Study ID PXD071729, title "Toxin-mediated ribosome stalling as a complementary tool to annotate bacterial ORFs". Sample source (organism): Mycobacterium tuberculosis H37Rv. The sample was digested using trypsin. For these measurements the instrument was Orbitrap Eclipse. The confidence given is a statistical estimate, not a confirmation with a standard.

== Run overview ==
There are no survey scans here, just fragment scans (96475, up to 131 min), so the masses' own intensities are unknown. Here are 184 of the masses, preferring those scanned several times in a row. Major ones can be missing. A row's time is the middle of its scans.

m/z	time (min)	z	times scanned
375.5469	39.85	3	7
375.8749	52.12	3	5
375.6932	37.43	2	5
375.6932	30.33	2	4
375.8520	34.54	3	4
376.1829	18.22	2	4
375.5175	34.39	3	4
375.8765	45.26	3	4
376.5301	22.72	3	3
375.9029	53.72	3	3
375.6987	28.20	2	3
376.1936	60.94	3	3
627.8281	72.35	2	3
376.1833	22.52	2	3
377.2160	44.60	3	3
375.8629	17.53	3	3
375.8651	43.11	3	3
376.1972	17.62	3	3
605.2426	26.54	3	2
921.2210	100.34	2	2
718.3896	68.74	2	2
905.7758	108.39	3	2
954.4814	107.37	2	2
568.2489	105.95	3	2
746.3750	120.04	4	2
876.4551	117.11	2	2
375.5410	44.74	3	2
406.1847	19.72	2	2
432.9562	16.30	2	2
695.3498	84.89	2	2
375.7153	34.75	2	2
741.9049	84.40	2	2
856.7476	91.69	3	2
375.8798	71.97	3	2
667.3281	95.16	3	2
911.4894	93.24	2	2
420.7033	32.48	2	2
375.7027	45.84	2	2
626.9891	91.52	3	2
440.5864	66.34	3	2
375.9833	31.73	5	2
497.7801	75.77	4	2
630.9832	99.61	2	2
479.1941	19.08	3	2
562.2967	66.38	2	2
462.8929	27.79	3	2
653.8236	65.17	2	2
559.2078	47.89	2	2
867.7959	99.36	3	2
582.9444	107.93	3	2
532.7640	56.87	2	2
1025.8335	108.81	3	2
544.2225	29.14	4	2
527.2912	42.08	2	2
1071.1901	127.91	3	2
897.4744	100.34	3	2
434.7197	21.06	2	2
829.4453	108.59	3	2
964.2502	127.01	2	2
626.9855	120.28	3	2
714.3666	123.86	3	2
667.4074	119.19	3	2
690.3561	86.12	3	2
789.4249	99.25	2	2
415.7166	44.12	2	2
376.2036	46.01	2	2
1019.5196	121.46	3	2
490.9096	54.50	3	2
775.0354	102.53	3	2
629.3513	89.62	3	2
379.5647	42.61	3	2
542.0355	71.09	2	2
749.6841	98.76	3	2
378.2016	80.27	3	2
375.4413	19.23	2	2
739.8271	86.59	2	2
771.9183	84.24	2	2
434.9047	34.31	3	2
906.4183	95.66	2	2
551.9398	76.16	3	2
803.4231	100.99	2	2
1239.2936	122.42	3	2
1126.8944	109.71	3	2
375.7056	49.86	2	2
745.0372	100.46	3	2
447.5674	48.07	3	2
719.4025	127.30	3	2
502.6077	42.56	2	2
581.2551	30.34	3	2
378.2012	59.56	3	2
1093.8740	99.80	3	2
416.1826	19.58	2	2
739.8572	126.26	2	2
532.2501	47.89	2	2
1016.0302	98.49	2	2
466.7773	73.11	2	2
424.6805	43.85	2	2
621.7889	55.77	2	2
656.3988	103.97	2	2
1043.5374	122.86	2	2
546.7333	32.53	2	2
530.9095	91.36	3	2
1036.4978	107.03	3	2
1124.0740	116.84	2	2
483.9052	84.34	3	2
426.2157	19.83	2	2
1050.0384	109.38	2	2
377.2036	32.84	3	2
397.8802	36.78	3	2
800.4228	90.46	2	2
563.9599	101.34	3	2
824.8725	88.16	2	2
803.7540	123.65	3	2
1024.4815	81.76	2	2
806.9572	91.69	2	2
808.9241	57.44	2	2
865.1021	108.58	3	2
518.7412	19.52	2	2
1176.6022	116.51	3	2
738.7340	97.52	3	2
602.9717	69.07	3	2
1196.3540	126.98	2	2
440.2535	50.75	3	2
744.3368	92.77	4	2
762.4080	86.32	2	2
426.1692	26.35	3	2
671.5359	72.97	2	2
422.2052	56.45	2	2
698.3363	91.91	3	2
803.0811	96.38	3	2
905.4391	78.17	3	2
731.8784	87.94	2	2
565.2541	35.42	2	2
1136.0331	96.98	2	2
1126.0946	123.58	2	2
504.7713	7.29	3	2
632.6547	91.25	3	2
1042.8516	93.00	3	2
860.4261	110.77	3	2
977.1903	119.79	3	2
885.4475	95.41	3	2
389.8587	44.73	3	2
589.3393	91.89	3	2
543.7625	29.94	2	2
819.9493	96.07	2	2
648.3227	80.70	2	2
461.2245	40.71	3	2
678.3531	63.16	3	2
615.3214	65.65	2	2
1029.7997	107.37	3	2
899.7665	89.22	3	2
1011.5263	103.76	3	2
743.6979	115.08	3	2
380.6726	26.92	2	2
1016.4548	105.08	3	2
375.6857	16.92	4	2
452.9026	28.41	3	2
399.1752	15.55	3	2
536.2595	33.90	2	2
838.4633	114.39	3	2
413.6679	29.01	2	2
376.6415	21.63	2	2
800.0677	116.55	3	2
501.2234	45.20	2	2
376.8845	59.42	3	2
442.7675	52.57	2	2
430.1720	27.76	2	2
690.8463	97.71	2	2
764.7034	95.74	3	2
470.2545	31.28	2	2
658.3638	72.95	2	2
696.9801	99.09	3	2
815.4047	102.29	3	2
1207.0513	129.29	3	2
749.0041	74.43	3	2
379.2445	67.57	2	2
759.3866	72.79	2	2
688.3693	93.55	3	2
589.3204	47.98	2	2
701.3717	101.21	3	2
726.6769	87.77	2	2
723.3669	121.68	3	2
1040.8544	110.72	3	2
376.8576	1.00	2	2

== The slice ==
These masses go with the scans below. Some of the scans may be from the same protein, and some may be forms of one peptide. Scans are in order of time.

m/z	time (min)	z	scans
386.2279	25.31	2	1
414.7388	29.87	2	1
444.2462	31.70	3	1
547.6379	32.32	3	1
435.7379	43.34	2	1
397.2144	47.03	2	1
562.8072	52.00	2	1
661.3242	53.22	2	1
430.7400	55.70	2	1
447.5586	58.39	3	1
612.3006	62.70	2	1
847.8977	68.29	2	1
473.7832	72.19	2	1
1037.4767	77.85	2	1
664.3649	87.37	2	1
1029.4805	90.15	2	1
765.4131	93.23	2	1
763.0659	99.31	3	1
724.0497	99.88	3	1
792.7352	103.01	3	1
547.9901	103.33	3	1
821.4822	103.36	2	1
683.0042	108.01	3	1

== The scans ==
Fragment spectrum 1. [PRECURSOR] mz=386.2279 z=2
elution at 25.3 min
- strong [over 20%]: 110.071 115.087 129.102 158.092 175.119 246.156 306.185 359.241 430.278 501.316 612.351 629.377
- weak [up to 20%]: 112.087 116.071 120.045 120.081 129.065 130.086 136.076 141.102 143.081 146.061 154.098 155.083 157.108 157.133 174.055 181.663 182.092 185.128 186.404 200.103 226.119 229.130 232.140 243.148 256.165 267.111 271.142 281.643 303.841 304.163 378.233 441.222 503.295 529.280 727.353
Marked peaks: y1 at 175.119, y2 at 246.156, y3 at 359.241, y4 at 430.278, y5 at 501.316, y6 at 629.377, b2 at 143.081, b3 at 271.142, y1-18 at 157.108, y1-17 at 158.092, y2-17 at 229.130, y6-17 at 612.351, a2 at 115.087, a3 at 243.148, int AL-28 at 157.133, int AL at 185.128, int AQ at 200.103, int AAL at 256.165, imm. R-17 at 112.087
Possible sequences:
1) AAQAALAR: very high
Protein: Hypothetical arginine and alanine rich protein (Rv2802c, P71649)

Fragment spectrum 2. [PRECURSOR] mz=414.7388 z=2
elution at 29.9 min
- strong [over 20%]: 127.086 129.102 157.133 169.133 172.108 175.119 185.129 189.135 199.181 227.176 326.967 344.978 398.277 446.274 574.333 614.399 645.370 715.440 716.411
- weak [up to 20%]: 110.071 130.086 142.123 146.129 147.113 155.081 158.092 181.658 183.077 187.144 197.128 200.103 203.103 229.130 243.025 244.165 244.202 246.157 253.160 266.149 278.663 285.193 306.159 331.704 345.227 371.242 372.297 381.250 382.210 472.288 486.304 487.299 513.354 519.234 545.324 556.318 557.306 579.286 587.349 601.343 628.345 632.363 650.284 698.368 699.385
Marked peaks: no ion series assigned
Possible sequences: unidentified

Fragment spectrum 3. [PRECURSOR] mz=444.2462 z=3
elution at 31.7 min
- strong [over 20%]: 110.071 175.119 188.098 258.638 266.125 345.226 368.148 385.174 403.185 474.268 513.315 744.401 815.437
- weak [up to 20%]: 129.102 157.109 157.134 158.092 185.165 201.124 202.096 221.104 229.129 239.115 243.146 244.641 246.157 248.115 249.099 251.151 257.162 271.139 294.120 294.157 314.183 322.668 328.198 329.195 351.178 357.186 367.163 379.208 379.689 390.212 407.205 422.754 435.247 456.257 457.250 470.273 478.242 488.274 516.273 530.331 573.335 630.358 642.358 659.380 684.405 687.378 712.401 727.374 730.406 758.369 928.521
Marked peaks: y1 at 175.119, y4 at 513.315, y4^2 at 257.162, y5 at 642.358, y6^2 at 390.212, y1-18 at 157.109, y1-17 at 158.092, a2 at 185.165, imm. H at 110.071
Possible sequences:
1) VLHTTHEPLQR: moderate
Protein: Soj family protein (MT4037, Q7D4L7), if the peptide is right

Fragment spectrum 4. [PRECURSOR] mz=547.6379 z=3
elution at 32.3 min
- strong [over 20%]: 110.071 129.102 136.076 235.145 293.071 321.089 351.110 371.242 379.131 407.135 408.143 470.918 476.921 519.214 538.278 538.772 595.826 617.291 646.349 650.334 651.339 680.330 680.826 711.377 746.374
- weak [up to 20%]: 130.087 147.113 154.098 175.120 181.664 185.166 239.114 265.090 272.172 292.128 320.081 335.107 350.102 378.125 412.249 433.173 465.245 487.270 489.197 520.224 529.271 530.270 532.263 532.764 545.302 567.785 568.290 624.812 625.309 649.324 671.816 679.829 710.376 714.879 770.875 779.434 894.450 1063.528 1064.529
Marked peaks: y1 at 175.120, y7^2 at 412.249, y9^2 at 545.302, y10^2 at 595.826, y11^2 at 646.349, y12^2 at 714.879, y12^3 at 476.921, a2 at 185.166, imm. H at 110.071
Possible sequences:
1) VLHTTHEPLQRPGR: high
Protein: Soj family protein (MT4037, Q7D4L7)

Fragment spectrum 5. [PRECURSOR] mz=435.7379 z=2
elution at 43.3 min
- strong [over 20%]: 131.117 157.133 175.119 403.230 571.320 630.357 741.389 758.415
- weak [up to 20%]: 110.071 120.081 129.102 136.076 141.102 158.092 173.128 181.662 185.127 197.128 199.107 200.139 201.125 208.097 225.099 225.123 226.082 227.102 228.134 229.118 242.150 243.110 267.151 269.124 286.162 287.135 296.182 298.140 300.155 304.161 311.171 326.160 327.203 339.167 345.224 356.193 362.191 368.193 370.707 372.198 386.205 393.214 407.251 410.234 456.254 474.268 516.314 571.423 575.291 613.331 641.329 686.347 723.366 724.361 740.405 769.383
Marked peaks: y1 at 175.119, y3 at 345.224, y4 at 474.268, y5 at 571.320, y5^2 at 286.162, y6 at 686.347, b2 at 185.127, b3 at 300.155, y1-17 at 158.092, y4-18 at 456.254, a2 at 157.133, int PEA at 298.140
Possible sequences:
1) ALDPEAVR: very high
Protein: Hypothetical arginine and alanine rich protein (Rv2802c, P71649)
Likely co-fragmented peptide: LQNLVER/2 at m/z 436.25, with b2 at 242.150, y2 at 304.161, b3 at 356.193, y3 at 403.230, y4 at 516.314, y5 at 630.357, y6 at 758.415

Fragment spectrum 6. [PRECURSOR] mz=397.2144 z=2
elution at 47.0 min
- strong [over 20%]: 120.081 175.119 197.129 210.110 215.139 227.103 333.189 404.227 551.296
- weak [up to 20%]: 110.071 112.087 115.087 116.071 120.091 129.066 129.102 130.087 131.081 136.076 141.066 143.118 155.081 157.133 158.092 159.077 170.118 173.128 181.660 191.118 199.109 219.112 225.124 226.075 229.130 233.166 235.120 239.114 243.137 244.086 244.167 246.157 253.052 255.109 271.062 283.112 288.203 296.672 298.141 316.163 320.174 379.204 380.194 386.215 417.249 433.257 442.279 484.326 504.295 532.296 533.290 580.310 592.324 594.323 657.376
Marked peaks: y1 at 175.119, y2 at 246.157, y3 at 333.189, y4 at 404.227, y5 at 551.296, b2 at 243.137, y1-17 at 158.092, y2-17 at 229.130, y3-17 at 316.163, y4-18 at 386.215, y5-18 at 533.290, b2-18 at 225.124, a2 at 215.139, int AS-28 at 131.081, int AS-18 at 141.066, int AS at 159.077, int FA-28 at 191.118, int FA at 219.112, imm. R-17 at 112.087, imm. F at 120.081
Possible sequences:
1) ELFASAR: very high
Protein: Soj family protein (MT4037, Q7D4L7)

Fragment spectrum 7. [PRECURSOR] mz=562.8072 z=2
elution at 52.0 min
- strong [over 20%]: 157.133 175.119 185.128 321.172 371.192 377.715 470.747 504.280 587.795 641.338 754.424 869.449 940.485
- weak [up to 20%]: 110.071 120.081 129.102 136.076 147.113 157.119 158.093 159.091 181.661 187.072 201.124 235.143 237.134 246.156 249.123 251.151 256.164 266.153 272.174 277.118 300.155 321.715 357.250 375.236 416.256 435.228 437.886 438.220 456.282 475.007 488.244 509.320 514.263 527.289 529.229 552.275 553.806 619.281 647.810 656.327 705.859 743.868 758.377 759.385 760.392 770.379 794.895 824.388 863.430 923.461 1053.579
Marked peaks: y1 at 175.119, y3 at 375.236, y4 at 504.280, y5 at 641.338, y5^2 at 321.172, y6 at 754.424, y6^2 at 377.715, y7 at 869.449, y7^2 at 435.228, y8 at 940.485, y8^2 at 470.747, y9 at 1053.579, y9^2 at 527.289, b2 at 185.128, b3 at 256.164, b4 at 371.192, y1-17 at 158.093, y8-17 at 923.461, a2 at 157.133, p-18^2 at 553.806, int AD at 187.072, int SI at 201.124, int IH at 251.151, int LAD at 300.155, imm. H at 110.071
Possible sequences:
1) ALADIHESIR: very high
Protein: Oligoribonuclease (orn, P9WIU1)

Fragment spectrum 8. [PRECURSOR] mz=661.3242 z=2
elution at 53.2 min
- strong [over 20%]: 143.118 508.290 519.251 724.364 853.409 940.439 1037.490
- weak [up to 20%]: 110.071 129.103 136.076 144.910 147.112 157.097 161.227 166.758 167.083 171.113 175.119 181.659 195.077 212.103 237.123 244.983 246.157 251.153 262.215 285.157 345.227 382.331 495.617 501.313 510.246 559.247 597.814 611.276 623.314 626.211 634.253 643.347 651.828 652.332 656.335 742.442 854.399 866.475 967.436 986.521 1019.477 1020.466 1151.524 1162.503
Marked peaks: y1 at 175.119, y2 at 246.157, y3 at 345.227, y4 at 508.290, y5 at 623.314, y6 at 724.364, y7 at 853.409, y8 at 940.439, y9 at 1037.490, y9^2 at 519.251, y10 at 1151.524, b2 at 171.113, b3 at 285.157, y9-18 at 1019.477, y9-17 at 1020.466, y9-18^2 at 510.246, a2 at 143.118, int NP at 212.103, imm. Y at 136.076
Possible sequences:
1) GLNPSETDYVAR: very high
Protein: Hypothetical arginine and alanine rich protein (Rv2802c, P71649)

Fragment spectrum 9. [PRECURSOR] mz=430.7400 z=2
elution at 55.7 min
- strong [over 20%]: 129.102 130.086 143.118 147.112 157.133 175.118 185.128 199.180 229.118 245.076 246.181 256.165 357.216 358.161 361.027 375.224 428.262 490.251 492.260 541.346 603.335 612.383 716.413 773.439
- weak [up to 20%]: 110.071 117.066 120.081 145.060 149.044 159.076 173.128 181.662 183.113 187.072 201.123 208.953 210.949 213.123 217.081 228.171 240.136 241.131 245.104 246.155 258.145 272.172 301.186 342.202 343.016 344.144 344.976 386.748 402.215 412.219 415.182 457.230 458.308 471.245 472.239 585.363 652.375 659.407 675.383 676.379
Marked peaks: y1 at 147.112, y2 at 246.181, y3 at 375.224, y4 at 490.251, y5 at 603.335, y6 at 716.413, y7 at 773.439, b2 at 145.060, b3 at 258.145, y1-18 at 129.102, y1-17 at 130.086, y2-18 at 228.171, y3-18 at 357.216, y4-18 at 472.239, b3-18 at 240.136, a2 at 117.066, int LID at 342.202, int DEV at 344.144, int IDE at 358.161, int IDEV at 457.230, int LIDE at 471.245
Possible sequences:
1) SGLIDEVK: very high
Protein: Oligoribonuclease (orn, P9WIU1)

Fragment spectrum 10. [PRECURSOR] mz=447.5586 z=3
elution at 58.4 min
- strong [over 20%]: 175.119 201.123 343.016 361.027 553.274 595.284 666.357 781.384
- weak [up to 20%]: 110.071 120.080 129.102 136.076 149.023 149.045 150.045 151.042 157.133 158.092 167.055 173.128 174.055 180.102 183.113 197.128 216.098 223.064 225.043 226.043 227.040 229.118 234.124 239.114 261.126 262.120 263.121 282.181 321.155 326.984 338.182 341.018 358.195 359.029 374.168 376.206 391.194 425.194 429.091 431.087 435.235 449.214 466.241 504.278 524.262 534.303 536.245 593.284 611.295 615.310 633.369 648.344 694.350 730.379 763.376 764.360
Marked peaks: y1 at 175.119, y3 at 391.194, y4 at 504.278, y6 at 730.379, b2 at 239.114, b3 at 425.194, b4 at 524.262, b5 at 611.295, y1-17 at 158.092, y3-17 at 374.168, y5-18 at 615.310, b5-18 at 593.284, imm. H at 110.071
Possible sequences:
1) THWVSPELSER: high
Protein: Hypothetical arginine and alanine rich protein (Rv2802c, P71649)
Likely co-fragmented peptide: LDLSQYR/2 at m/z 447.74, with b2 at 229.118, y2 at 338.182, y3 at 466.241, y4 at 553.274, y5 at 666.357, y6 at 781.384

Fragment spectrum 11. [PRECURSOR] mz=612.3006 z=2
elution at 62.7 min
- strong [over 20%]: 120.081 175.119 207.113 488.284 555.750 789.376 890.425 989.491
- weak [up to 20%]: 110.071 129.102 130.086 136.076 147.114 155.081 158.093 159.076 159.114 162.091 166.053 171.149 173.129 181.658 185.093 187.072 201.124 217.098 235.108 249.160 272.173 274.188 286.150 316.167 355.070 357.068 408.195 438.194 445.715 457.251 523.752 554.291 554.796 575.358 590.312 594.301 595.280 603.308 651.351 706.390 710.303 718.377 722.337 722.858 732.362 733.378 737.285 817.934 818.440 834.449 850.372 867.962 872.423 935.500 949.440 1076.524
Marked peaks: y1 at 175.119, y4 at 488.284, y5 at 603.308, y7 at 789.376, y8 at 890.425, y8^2 at 445.715, y9 at 989.491, y10 at 1076.524, b2 at 235.108, y1-17 at 158.093, y2-18 at 286.150, b2-18 at 217.098, b3-18 at 316.167, a2 at 207.113, int TG at 159.076, int VT-28 at 173.129, int GE at 187.072, int VT at 201.124, imm. F at 120.081
Possible sequences:
1) FSVTGEDAIER: very high
Protein: Hypothetical arginine and alanine rich protein (Rv2802c, P71649)

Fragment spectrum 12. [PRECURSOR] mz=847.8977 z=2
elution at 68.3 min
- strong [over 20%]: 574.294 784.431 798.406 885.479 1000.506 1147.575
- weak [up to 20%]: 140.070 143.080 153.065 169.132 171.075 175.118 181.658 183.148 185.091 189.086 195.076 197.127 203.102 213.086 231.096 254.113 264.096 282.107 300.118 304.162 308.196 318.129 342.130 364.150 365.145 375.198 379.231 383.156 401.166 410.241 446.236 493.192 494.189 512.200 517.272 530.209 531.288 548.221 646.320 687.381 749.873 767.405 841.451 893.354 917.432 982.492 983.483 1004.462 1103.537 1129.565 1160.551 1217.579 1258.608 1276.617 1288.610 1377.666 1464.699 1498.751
Marked peaks: y1 at 175.118, y2 at 304.162, y3 at 375.198, y4 at 446.236, y5 at 517.272, y6 at 574.294, y7 at 687.381, y8 at 784.431, y9 at 885.479, y10 at 1000.506, y11 at 1147.575, y12 at 1276.617, y13 at 1377.666, y14 at 1464.699, b2 at 231.096, b3 at 318.129, b5 at 548.221, y8-17 at 767.405, y10-18 at 982.492, y10-17 at 983.483, y11-18 at 1129.565, y12-18 at 1258.608, b2-18 at 213.086, b3-18 at 300.118, b4-18 at 401.166, b5-18 at 530.209, b8-18 at 893.354, a2 at 203.102, int AA at 143.080, int TS-18 at 171.075, int TS at 189.086, int FDT at 364.150, int PIGAA at 410.241, int TEFD at 493.192
Possible sequences:
1) ETSTEFDTPIGAAAER: very high
Protein: Soj family protein (MT4037, Q7D4L7)
Likely co-fragmented peptide: VPPIAGGVSGVDDAGVER/2 at m/z 847.94, with b2 at 197.127, y5 at 531.288, y6 at 646.320, y9 at 917.432, y10 at 1004.462, y11 at 1103.537, y12 at 1160.551, y13 at 1217.579, y14 at 1288.610, y16 at 1498.751

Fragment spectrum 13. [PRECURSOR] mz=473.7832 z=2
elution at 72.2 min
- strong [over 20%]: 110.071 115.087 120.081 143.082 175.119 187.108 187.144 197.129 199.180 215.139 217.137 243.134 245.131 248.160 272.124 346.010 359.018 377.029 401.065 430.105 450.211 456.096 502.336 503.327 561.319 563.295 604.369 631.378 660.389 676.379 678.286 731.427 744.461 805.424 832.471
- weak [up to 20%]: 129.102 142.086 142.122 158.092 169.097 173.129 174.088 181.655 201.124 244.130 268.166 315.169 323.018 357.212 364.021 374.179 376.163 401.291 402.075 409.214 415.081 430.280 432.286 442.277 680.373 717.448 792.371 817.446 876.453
Marked peaks: y1 at 175.119, y4 at 430.280, y5 at 561.319, y6 at 660.389, y7 at 731.427, y8 at 832.471, b2 at 215.139, y1-17 at 158.092, b2-18 at 197.129, b3-18 at 268.166, a2 at 187.144
Possible sequences:
1) ITAVMAALR as its M+1 isotope: very high
Protein: Hypothetical arginine and alanine rich protein (Rv2802c, P71649)

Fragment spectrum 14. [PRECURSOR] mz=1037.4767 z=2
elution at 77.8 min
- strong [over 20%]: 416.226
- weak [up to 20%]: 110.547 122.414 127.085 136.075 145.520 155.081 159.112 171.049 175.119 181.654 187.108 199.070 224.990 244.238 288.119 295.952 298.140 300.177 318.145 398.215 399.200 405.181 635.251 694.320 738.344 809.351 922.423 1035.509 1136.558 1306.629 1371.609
Marked peaks: y1 at 175.119, y4 at 416.226, y6 at 694.320, y7 at 809.351, y8 at 922.423, y9 at 1035.509, y10 at 1136.558, b2 at 187.108, y4-18 at 398.215, y4-17 at 399.200, y12-64 at 1306.629, b3-18 at 298.140, a2 at 159.112, int PG at 155.081, int SEA at 288.119, int PGY at 318.145, imm. Y at 136.075
Possible sequences:
1) VSEAPGYSM(ox)TIIDYDPGSR: high
Protein: Soj family protein (MT4037, Q7D4L7)

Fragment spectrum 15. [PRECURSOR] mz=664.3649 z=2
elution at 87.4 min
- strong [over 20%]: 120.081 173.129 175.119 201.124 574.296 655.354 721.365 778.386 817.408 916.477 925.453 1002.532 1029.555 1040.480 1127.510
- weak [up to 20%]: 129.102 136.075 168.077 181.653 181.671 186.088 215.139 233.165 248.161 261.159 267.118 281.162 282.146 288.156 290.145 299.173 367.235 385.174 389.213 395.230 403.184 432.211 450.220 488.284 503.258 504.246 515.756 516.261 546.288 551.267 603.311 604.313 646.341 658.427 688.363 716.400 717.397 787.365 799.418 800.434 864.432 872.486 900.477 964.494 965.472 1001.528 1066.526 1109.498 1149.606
Marked peaks: y1 at 175.119, y4 at 488.284, y6 at 688.363, y7 at 817.408, y8 at 916.477, y9 at 1029.555, b2 at 186.088, b3 at 299.173, b2-18 at 168.077, b3-18 at 281.162, b3-17 at 282.146, b4-17 at 395.230, p-18^2 at 655.354
Possible sequences:
1) QGILVEAEALER: very high
Protein: Hypothetical arginine and alanine rich protein (Rv2802c, P71649)
Likely co-fragmented peptide: SLSDFGFANVDR/2 at m/z 664.32, with b2 at 201.124, b3 at 288.156, y2 at 290.145, y3 at 389.213, b4 at 403.184, y4 at 503.258, y5 at 574.296, y6 at 721.365, y7 at 778.386, y8 at 925.453, y9 at 1040.480, y10 at 1127.510

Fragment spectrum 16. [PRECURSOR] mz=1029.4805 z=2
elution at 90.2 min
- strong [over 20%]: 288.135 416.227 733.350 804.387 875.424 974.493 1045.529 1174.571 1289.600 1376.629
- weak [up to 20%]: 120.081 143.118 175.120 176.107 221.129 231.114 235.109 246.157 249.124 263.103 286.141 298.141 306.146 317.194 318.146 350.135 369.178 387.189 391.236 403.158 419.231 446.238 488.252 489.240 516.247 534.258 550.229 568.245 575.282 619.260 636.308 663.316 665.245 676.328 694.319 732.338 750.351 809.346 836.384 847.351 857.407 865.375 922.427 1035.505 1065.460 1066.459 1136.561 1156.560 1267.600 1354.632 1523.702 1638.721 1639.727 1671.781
Relative to scan 14, the neutral mass is about 15.99 Da lighter. Recurring here: that scan's y1, y4, y6, y7, y8, y9 and y10.
Marked peaks: y1 at 175.120, y4 at 416.227, y6 at 694.319, y7 at 809.346, y8 at 922.427, y9 at 1035.505, y10 at 1136.561, y11 at 1267.600, y12 at 1354.632, y15 at 1671.781, y15^2 at 836.384, b4 at 387.189, y13-18^2 at 750.351, b3-18 at 298.141, b4-18 at 369.178
Possible sequences:
1) VSEAPGYSMTIIDYDPGSR: very high
Protein: Soj family protein (MT4037, Q7D4L7)
Likely co-fragmented peptide: FTGIDFSDEAVAAGTEEAAR/2 at m/z 1028.98, with y2 at 246.157, b2 at 249.124, b3 at 306.146, y3 at 317.194, b4 at 419.231, y4 at 446.238, b5 at 534.258, y5 at 575.282, y6 at 676.328, y7 at 733.350, y8 at 804.387, y9 at 875.424, y10 at 974.493, y11 at 1045.529, y12 at 1174.571, y13 at 1289.600, y14 at 1376.629, y15 at 1523.702, y16 at 1638.721

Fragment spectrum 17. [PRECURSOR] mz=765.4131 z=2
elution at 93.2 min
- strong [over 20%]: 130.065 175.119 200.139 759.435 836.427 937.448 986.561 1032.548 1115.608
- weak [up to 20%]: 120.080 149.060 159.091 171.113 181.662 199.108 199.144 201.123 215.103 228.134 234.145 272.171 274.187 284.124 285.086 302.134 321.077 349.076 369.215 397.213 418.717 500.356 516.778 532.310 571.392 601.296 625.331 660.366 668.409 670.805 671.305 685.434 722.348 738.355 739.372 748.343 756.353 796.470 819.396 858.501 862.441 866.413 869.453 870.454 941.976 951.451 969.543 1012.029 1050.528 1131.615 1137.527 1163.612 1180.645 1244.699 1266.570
Marked peaks: y2 at 234.145, y5 at 532.310, y6 at 660.366, y7 at 759.435, y8 at 858.501, y9 at 986.561, y10 at 1115.608, b2 at 215.103, b3 at 302.134, b8 at 870.454, y9-17 at 969.543, b3-18 at 284.124, b4-18 at 397.213
Possible sequences:
1) VDSLEQVVQANLSK: very high
Protein: Hypothetical arginine and alanine rich protein (Rv2802c, P71649)

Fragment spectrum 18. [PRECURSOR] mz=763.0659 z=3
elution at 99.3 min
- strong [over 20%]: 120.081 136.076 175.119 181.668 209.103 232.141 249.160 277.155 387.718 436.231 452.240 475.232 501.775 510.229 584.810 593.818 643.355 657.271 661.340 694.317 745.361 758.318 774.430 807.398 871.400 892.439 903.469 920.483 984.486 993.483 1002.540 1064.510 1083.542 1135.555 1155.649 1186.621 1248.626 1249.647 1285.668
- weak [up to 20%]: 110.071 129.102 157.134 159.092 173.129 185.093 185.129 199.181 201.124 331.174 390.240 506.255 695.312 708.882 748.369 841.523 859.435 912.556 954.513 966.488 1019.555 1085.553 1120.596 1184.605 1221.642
Marked peaks: y1 at 175.119, y2 at 232.141, y4 at 510.229, y5 at 657.271, y6 at 758.318, y7 at 871.400, y8 at 984.486, y9 at 1083.542, y10 at 1184.605, y11 at 1285.668, b2 at 209.103, b4 at 436.231, b6 at 661.340, b6^2 at 331.174, b7 at 774.430, b7^2 at 387.718, b8 at 903.469, b8^2 at 452.240, b9 at 1002.540, b9^2 at 501.775, y6-64 at 694.317, y7-64 at 807.398, y8-64 at 920.483, y8-18 at 966.488, y9-64 at 1019.555, y10-64 at 1120.596, y11-64 at 1221.642, y13-18^2 at 748.369, b11-18 at 1186.621, b11-18^2 at 593.818, b12-18^2 at 643.355, int VT-28 at 173.129, int VT at 201.124, imm. H at 110.071, imm. Y at 136.076
Possible sequences:
1) AHLNPQLEVTTVILTM(ox)YDGR: very high
Protein: Soj family protein (MT4037, Q7D4L7)

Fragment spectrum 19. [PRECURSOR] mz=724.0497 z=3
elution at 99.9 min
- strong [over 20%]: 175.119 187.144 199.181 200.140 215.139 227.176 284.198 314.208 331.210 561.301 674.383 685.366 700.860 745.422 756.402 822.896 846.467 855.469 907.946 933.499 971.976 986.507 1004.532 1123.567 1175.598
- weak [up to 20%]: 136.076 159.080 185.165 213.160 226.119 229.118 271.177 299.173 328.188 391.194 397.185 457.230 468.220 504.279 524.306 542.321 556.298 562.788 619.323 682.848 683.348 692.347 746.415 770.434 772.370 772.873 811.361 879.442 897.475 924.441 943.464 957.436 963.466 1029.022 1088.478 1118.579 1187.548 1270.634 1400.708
Marked peaks: y1 at 175.119, y3 at 391.194, y4 at 504.279, y5 at 561.301, y6 at 674.383, y7 at 745.422, y8 at 846.467, y9 at 933.499, y10 at 1004.532, y11 at 1118.579, y12 at 1175.598, y14 at 1400.708, y14^2 at 700.860, b2 at 215.139, b3 at 314.208, b5 at 542.321, b7 at 770.434, y14-17^2 at 692.347, b5-18 at 524.306, a2 at 187.144, int LV-28 at 185.165, int LV at 213.160, int PQ at 226.119, int ID at 229.118, int VID at 328.188, int PQGN at 397.185, int IDLD at 457.230, int PQGNA at 468.220
Possible sequences:
1) TLVIDLDPQGNASTALGITDR: very high
Protein: Soj family protein (MT4037, Q7D4L7)
Likely co-fragmented peptide: LLGAGITSDAFHMVAPAADGVR/3 at m/z 723.71, with b2 at 227.176, b3 at 284.198, y3 at 331.210, y7 at 685.366, y8 at 756.402, y9 at 855.469, y10 at 986.507, y11 at 1123.567, y12 at 1270.634

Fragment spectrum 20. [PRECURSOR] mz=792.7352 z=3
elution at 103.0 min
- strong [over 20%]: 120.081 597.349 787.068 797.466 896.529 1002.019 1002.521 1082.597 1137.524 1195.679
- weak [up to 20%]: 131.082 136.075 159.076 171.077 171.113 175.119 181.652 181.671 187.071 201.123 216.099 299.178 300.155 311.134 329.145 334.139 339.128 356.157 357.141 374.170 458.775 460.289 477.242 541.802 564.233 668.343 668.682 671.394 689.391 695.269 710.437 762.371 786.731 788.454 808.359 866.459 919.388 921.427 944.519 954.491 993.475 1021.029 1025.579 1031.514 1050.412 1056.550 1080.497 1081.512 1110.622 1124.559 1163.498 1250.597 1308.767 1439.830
Marked peaks: y1 at 175.119, y4 at 460.289, y5 at 597.349, y5^2 at 299.178, y6 at 710.437, y7 at 797.466, y8 at 896.529, y9 at 1025.579, y10 at 1082.597, y10^2 at 541.802, y11 at 1195.679, y12 at 1308.767, y15^2 at 866.459, y18^2 at 1002.019, y21^2 at 1124.559, b2 at 216.099, b4 at 374.170, b8 at 808.359, b4-18 at 356.157, b4-17 at 357.141, b9-18 at 919.388, b10-18 at 1050.412, b11-18 at 1163.498, p-18^3 at 786.731, p-17^3 at 787.068, int GT-28 at 131.082, int GT at 159.076, int IG at 171.113, int GE at 187.071, int SL at 201.123, int IGE at 300.155, int PSSYE at 564.233, int PSSYEM at 695.269, imm. Y at 136.075, y18^2+i at 1002.521
Possible sequences:
1) QSGTPSSYEMLIGEVSLHTALR: very high
Protein: Soj family protein (MT4037, Q7D4L7)

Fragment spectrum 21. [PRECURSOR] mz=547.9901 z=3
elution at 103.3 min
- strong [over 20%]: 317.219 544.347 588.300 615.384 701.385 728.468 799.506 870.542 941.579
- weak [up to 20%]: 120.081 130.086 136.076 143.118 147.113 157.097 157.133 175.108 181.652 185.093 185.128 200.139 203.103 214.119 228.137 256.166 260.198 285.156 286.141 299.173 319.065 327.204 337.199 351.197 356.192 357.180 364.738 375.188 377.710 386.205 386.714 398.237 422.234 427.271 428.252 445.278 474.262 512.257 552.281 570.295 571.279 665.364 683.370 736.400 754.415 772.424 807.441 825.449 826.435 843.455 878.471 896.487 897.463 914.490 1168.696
Marked peaks: y1 at 147.113, y2 at 260.198, y3 at 317.219, y4 at 445.278, y5 at 544.347, y6 at 615.384, y7 at 728.468, y7^2 at 364.738, y8 at 799.506, y9 at 870.542, y10 at 941.579, b2 at 203.103, b4 at 375.188, b5 at 474.262, b6 at 588.300, b7 at 701.385, b8 at 772.424, b9 at 843.455, b10 at 914.490, y1-17 at 130.086, y4-17 at 428.252, b2-18 at 185.093, b3-18 at 286.141, b4-18 at 357.180, b6-18 at 570.295, b6-17 at 571.279, b7-18 at 683.370, b8-18 at 754.415, b9-18 at 825.449, b9-17 at 826.435, b10-18 at 896.487, b10-17 at 897.463, a2 at 175.108, int IA-28 at 157.133, int IA at 185.128, int NI-28 at 200.139, int VN at 214.119, int NI at 228.137, int IAA at 256.166, int AVN at 285.156, int NIA at 299.173, int VNI at 327.204, int AVQG at 356.192, int TAVN at 386.205
Possible sequences:
1) TTTAVNIAAALAVQGLK: very high
Protein: Soj family protein (MT4037, Q7D4L7)

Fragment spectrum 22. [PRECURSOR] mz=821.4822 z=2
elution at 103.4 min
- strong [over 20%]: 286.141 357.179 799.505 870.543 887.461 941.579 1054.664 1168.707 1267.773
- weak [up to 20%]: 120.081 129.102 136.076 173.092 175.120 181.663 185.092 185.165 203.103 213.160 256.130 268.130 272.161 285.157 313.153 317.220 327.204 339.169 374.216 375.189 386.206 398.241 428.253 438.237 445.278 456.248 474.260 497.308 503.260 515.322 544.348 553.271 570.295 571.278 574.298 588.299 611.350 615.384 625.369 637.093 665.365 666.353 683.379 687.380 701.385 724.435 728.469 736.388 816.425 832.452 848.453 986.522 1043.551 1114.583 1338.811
Same neutral mass as scan 21, in a different charge state and at about the same time. Shared peaks include scan 21's y3, y4, y5, y6, y7, y8, y9 and y10.
Marked peaks: y3 at 317.220, y4 at 445.278, y5 at 544.348, y6 at 615.384, y7 at 728.469, y8 at 799.505, y9 at 870.543, y10 at 941.579, y11 at 1054.664, y12 at 1168.707, y13 at 1267.773, y14 at 1338.811, b2 at 203.103, b4 at 375.189, b5 at 474.260, b6 at 588.299, b7 at 701.385, y1-18 at 129.102, y4-17 at 428.253, b2-18 at 185.092, b3-18 at 286.141, b4-18 at 357.179, b5-18 at 456.248, b6-18 at 570.295, b6-17 at 571.278, b7-18 at 683.379, int TA at 173.092, int TAV at 272.161, int AVN at 285.157, int VNI at 327.204, int TAVN at 386.206, int AVNI at 398.241
Possible sequences:
1) TTTAVNIAAALAVQGLK: very high
Protein: Soj family protein (MT4037, Q7D4L7)
Likely co-fragmented peptide: LVVSSYQAVSGSGLAGVAELAEQAR/3 at m/z 821.43, with y1 at 175.120, b2 at 213.160, y3 at 374.216, y4 at 503.260, y5 at 574.298, y6 at 687.380, y7 at 816.425, b8 at 848.453, y8 at 887.461, y9 at 986.522, y10 at 1043.551, y11 at 1114.583

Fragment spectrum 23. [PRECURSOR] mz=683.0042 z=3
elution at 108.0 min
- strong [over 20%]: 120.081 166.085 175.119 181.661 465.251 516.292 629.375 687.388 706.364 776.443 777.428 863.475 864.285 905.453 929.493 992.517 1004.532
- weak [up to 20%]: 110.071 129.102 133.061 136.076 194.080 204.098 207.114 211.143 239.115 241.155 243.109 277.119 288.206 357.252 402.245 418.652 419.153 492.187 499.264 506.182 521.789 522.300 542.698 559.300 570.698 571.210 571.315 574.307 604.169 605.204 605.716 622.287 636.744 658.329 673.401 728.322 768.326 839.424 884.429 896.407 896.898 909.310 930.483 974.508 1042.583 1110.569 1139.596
Marked peaks: no ion series assigned
Possible sequences: none found

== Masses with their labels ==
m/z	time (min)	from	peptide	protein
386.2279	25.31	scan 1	AAQAALAR	Hypothetical arginine and alanine rich protein (P71649)
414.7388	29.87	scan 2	unknown	-
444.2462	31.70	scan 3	VLHTTHEPLQR (uncertain)	Soj family protein (Q7D4L7), if the peptide is right
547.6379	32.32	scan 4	VLHTTHEPLQRPGR	Soj family protein (Q7D4L7)
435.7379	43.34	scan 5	ALDPEAVR	Hypothetical arginine and alanine rich protein (P71649)
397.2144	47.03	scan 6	ELFASAR	Soj family protein (Q7D4L7)
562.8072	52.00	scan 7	ALADIHESIR	orn
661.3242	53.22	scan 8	GLNPSETDYVAR	Hypothetical arginine and alanine rich protein (P71649)
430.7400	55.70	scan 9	SGLIDEVK	orn
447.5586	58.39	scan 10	THWVSPELSER	Hypothetical arginine and alanine rich protein (P71649)
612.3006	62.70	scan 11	FSVTGEDAIER	Hypothetical arginine and alanine rich protein (P71649)
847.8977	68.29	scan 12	ETSTEFDTPIGAAAER	Soj family protein (Q7D4L7)
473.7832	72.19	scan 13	ITAVMAALR as its M+1 isotope	Hypothetical arginine and alanine rich protein (P71649)
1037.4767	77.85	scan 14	VSEAPGYSM(ox)TIIDYDPGSR	Soj family protein (Q7D4L7)
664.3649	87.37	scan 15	QGILVEAEALER	Hypothetical arginine and alanine rich protein (P71649)
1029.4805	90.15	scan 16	VSEAPGYSMTIIDYDPGSR	Soj family protein (Q7D4L7)
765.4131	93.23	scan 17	VDSLEQVVQANLSK	Hypothetical arginine and alanine rich protein (P71649)
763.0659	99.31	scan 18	AHLNPQLEVTTVILTM(ox)YDGR	Soj family protein (Q7D4L7)
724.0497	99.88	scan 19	TLVIDLDPQGNASTALGITDR	Soj family protein (Q7D4L7)
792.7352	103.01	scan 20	QSGTPSSYEMLIGEVSLHTALR	Soj family protein (Q7D4L7)
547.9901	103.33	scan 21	TTTAVNIAAALAVQGLK	Soj family protein (Q7D4L7)
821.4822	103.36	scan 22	TTTAVNIAAALAVQGLK	Soj family protein (Q7D4L7)
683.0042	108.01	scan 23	unknown	-

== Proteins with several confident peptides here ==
- Scans 1, 5, 8, 10, 11, 13, 15 and 17: 8 peptides of Hypothetical arginine and alanine rich protein (Rv2802c, P71649). These scans cover residues 13-20, 49-71, 78-89, 98-108, 112-122, 209-220 and 293-300 of its 347 residues.
- Scans 4, 6, 12, 14, 16, 18, 19, 20, 21 and 22: 8 peptides of Soj family protein (MT4037, Q7D4L7). These scans cover residues 4-10, 85-100, 104-117, 133-192, 289-308 and 338-356 of its 381 residues. Scan 3 may belong here too.
- Scans 7 and 9: 2 peptides of Oligoribonuclease (orn, P9WIU1). These scans cover residues 66-73 and 159-168 of its 215 residues.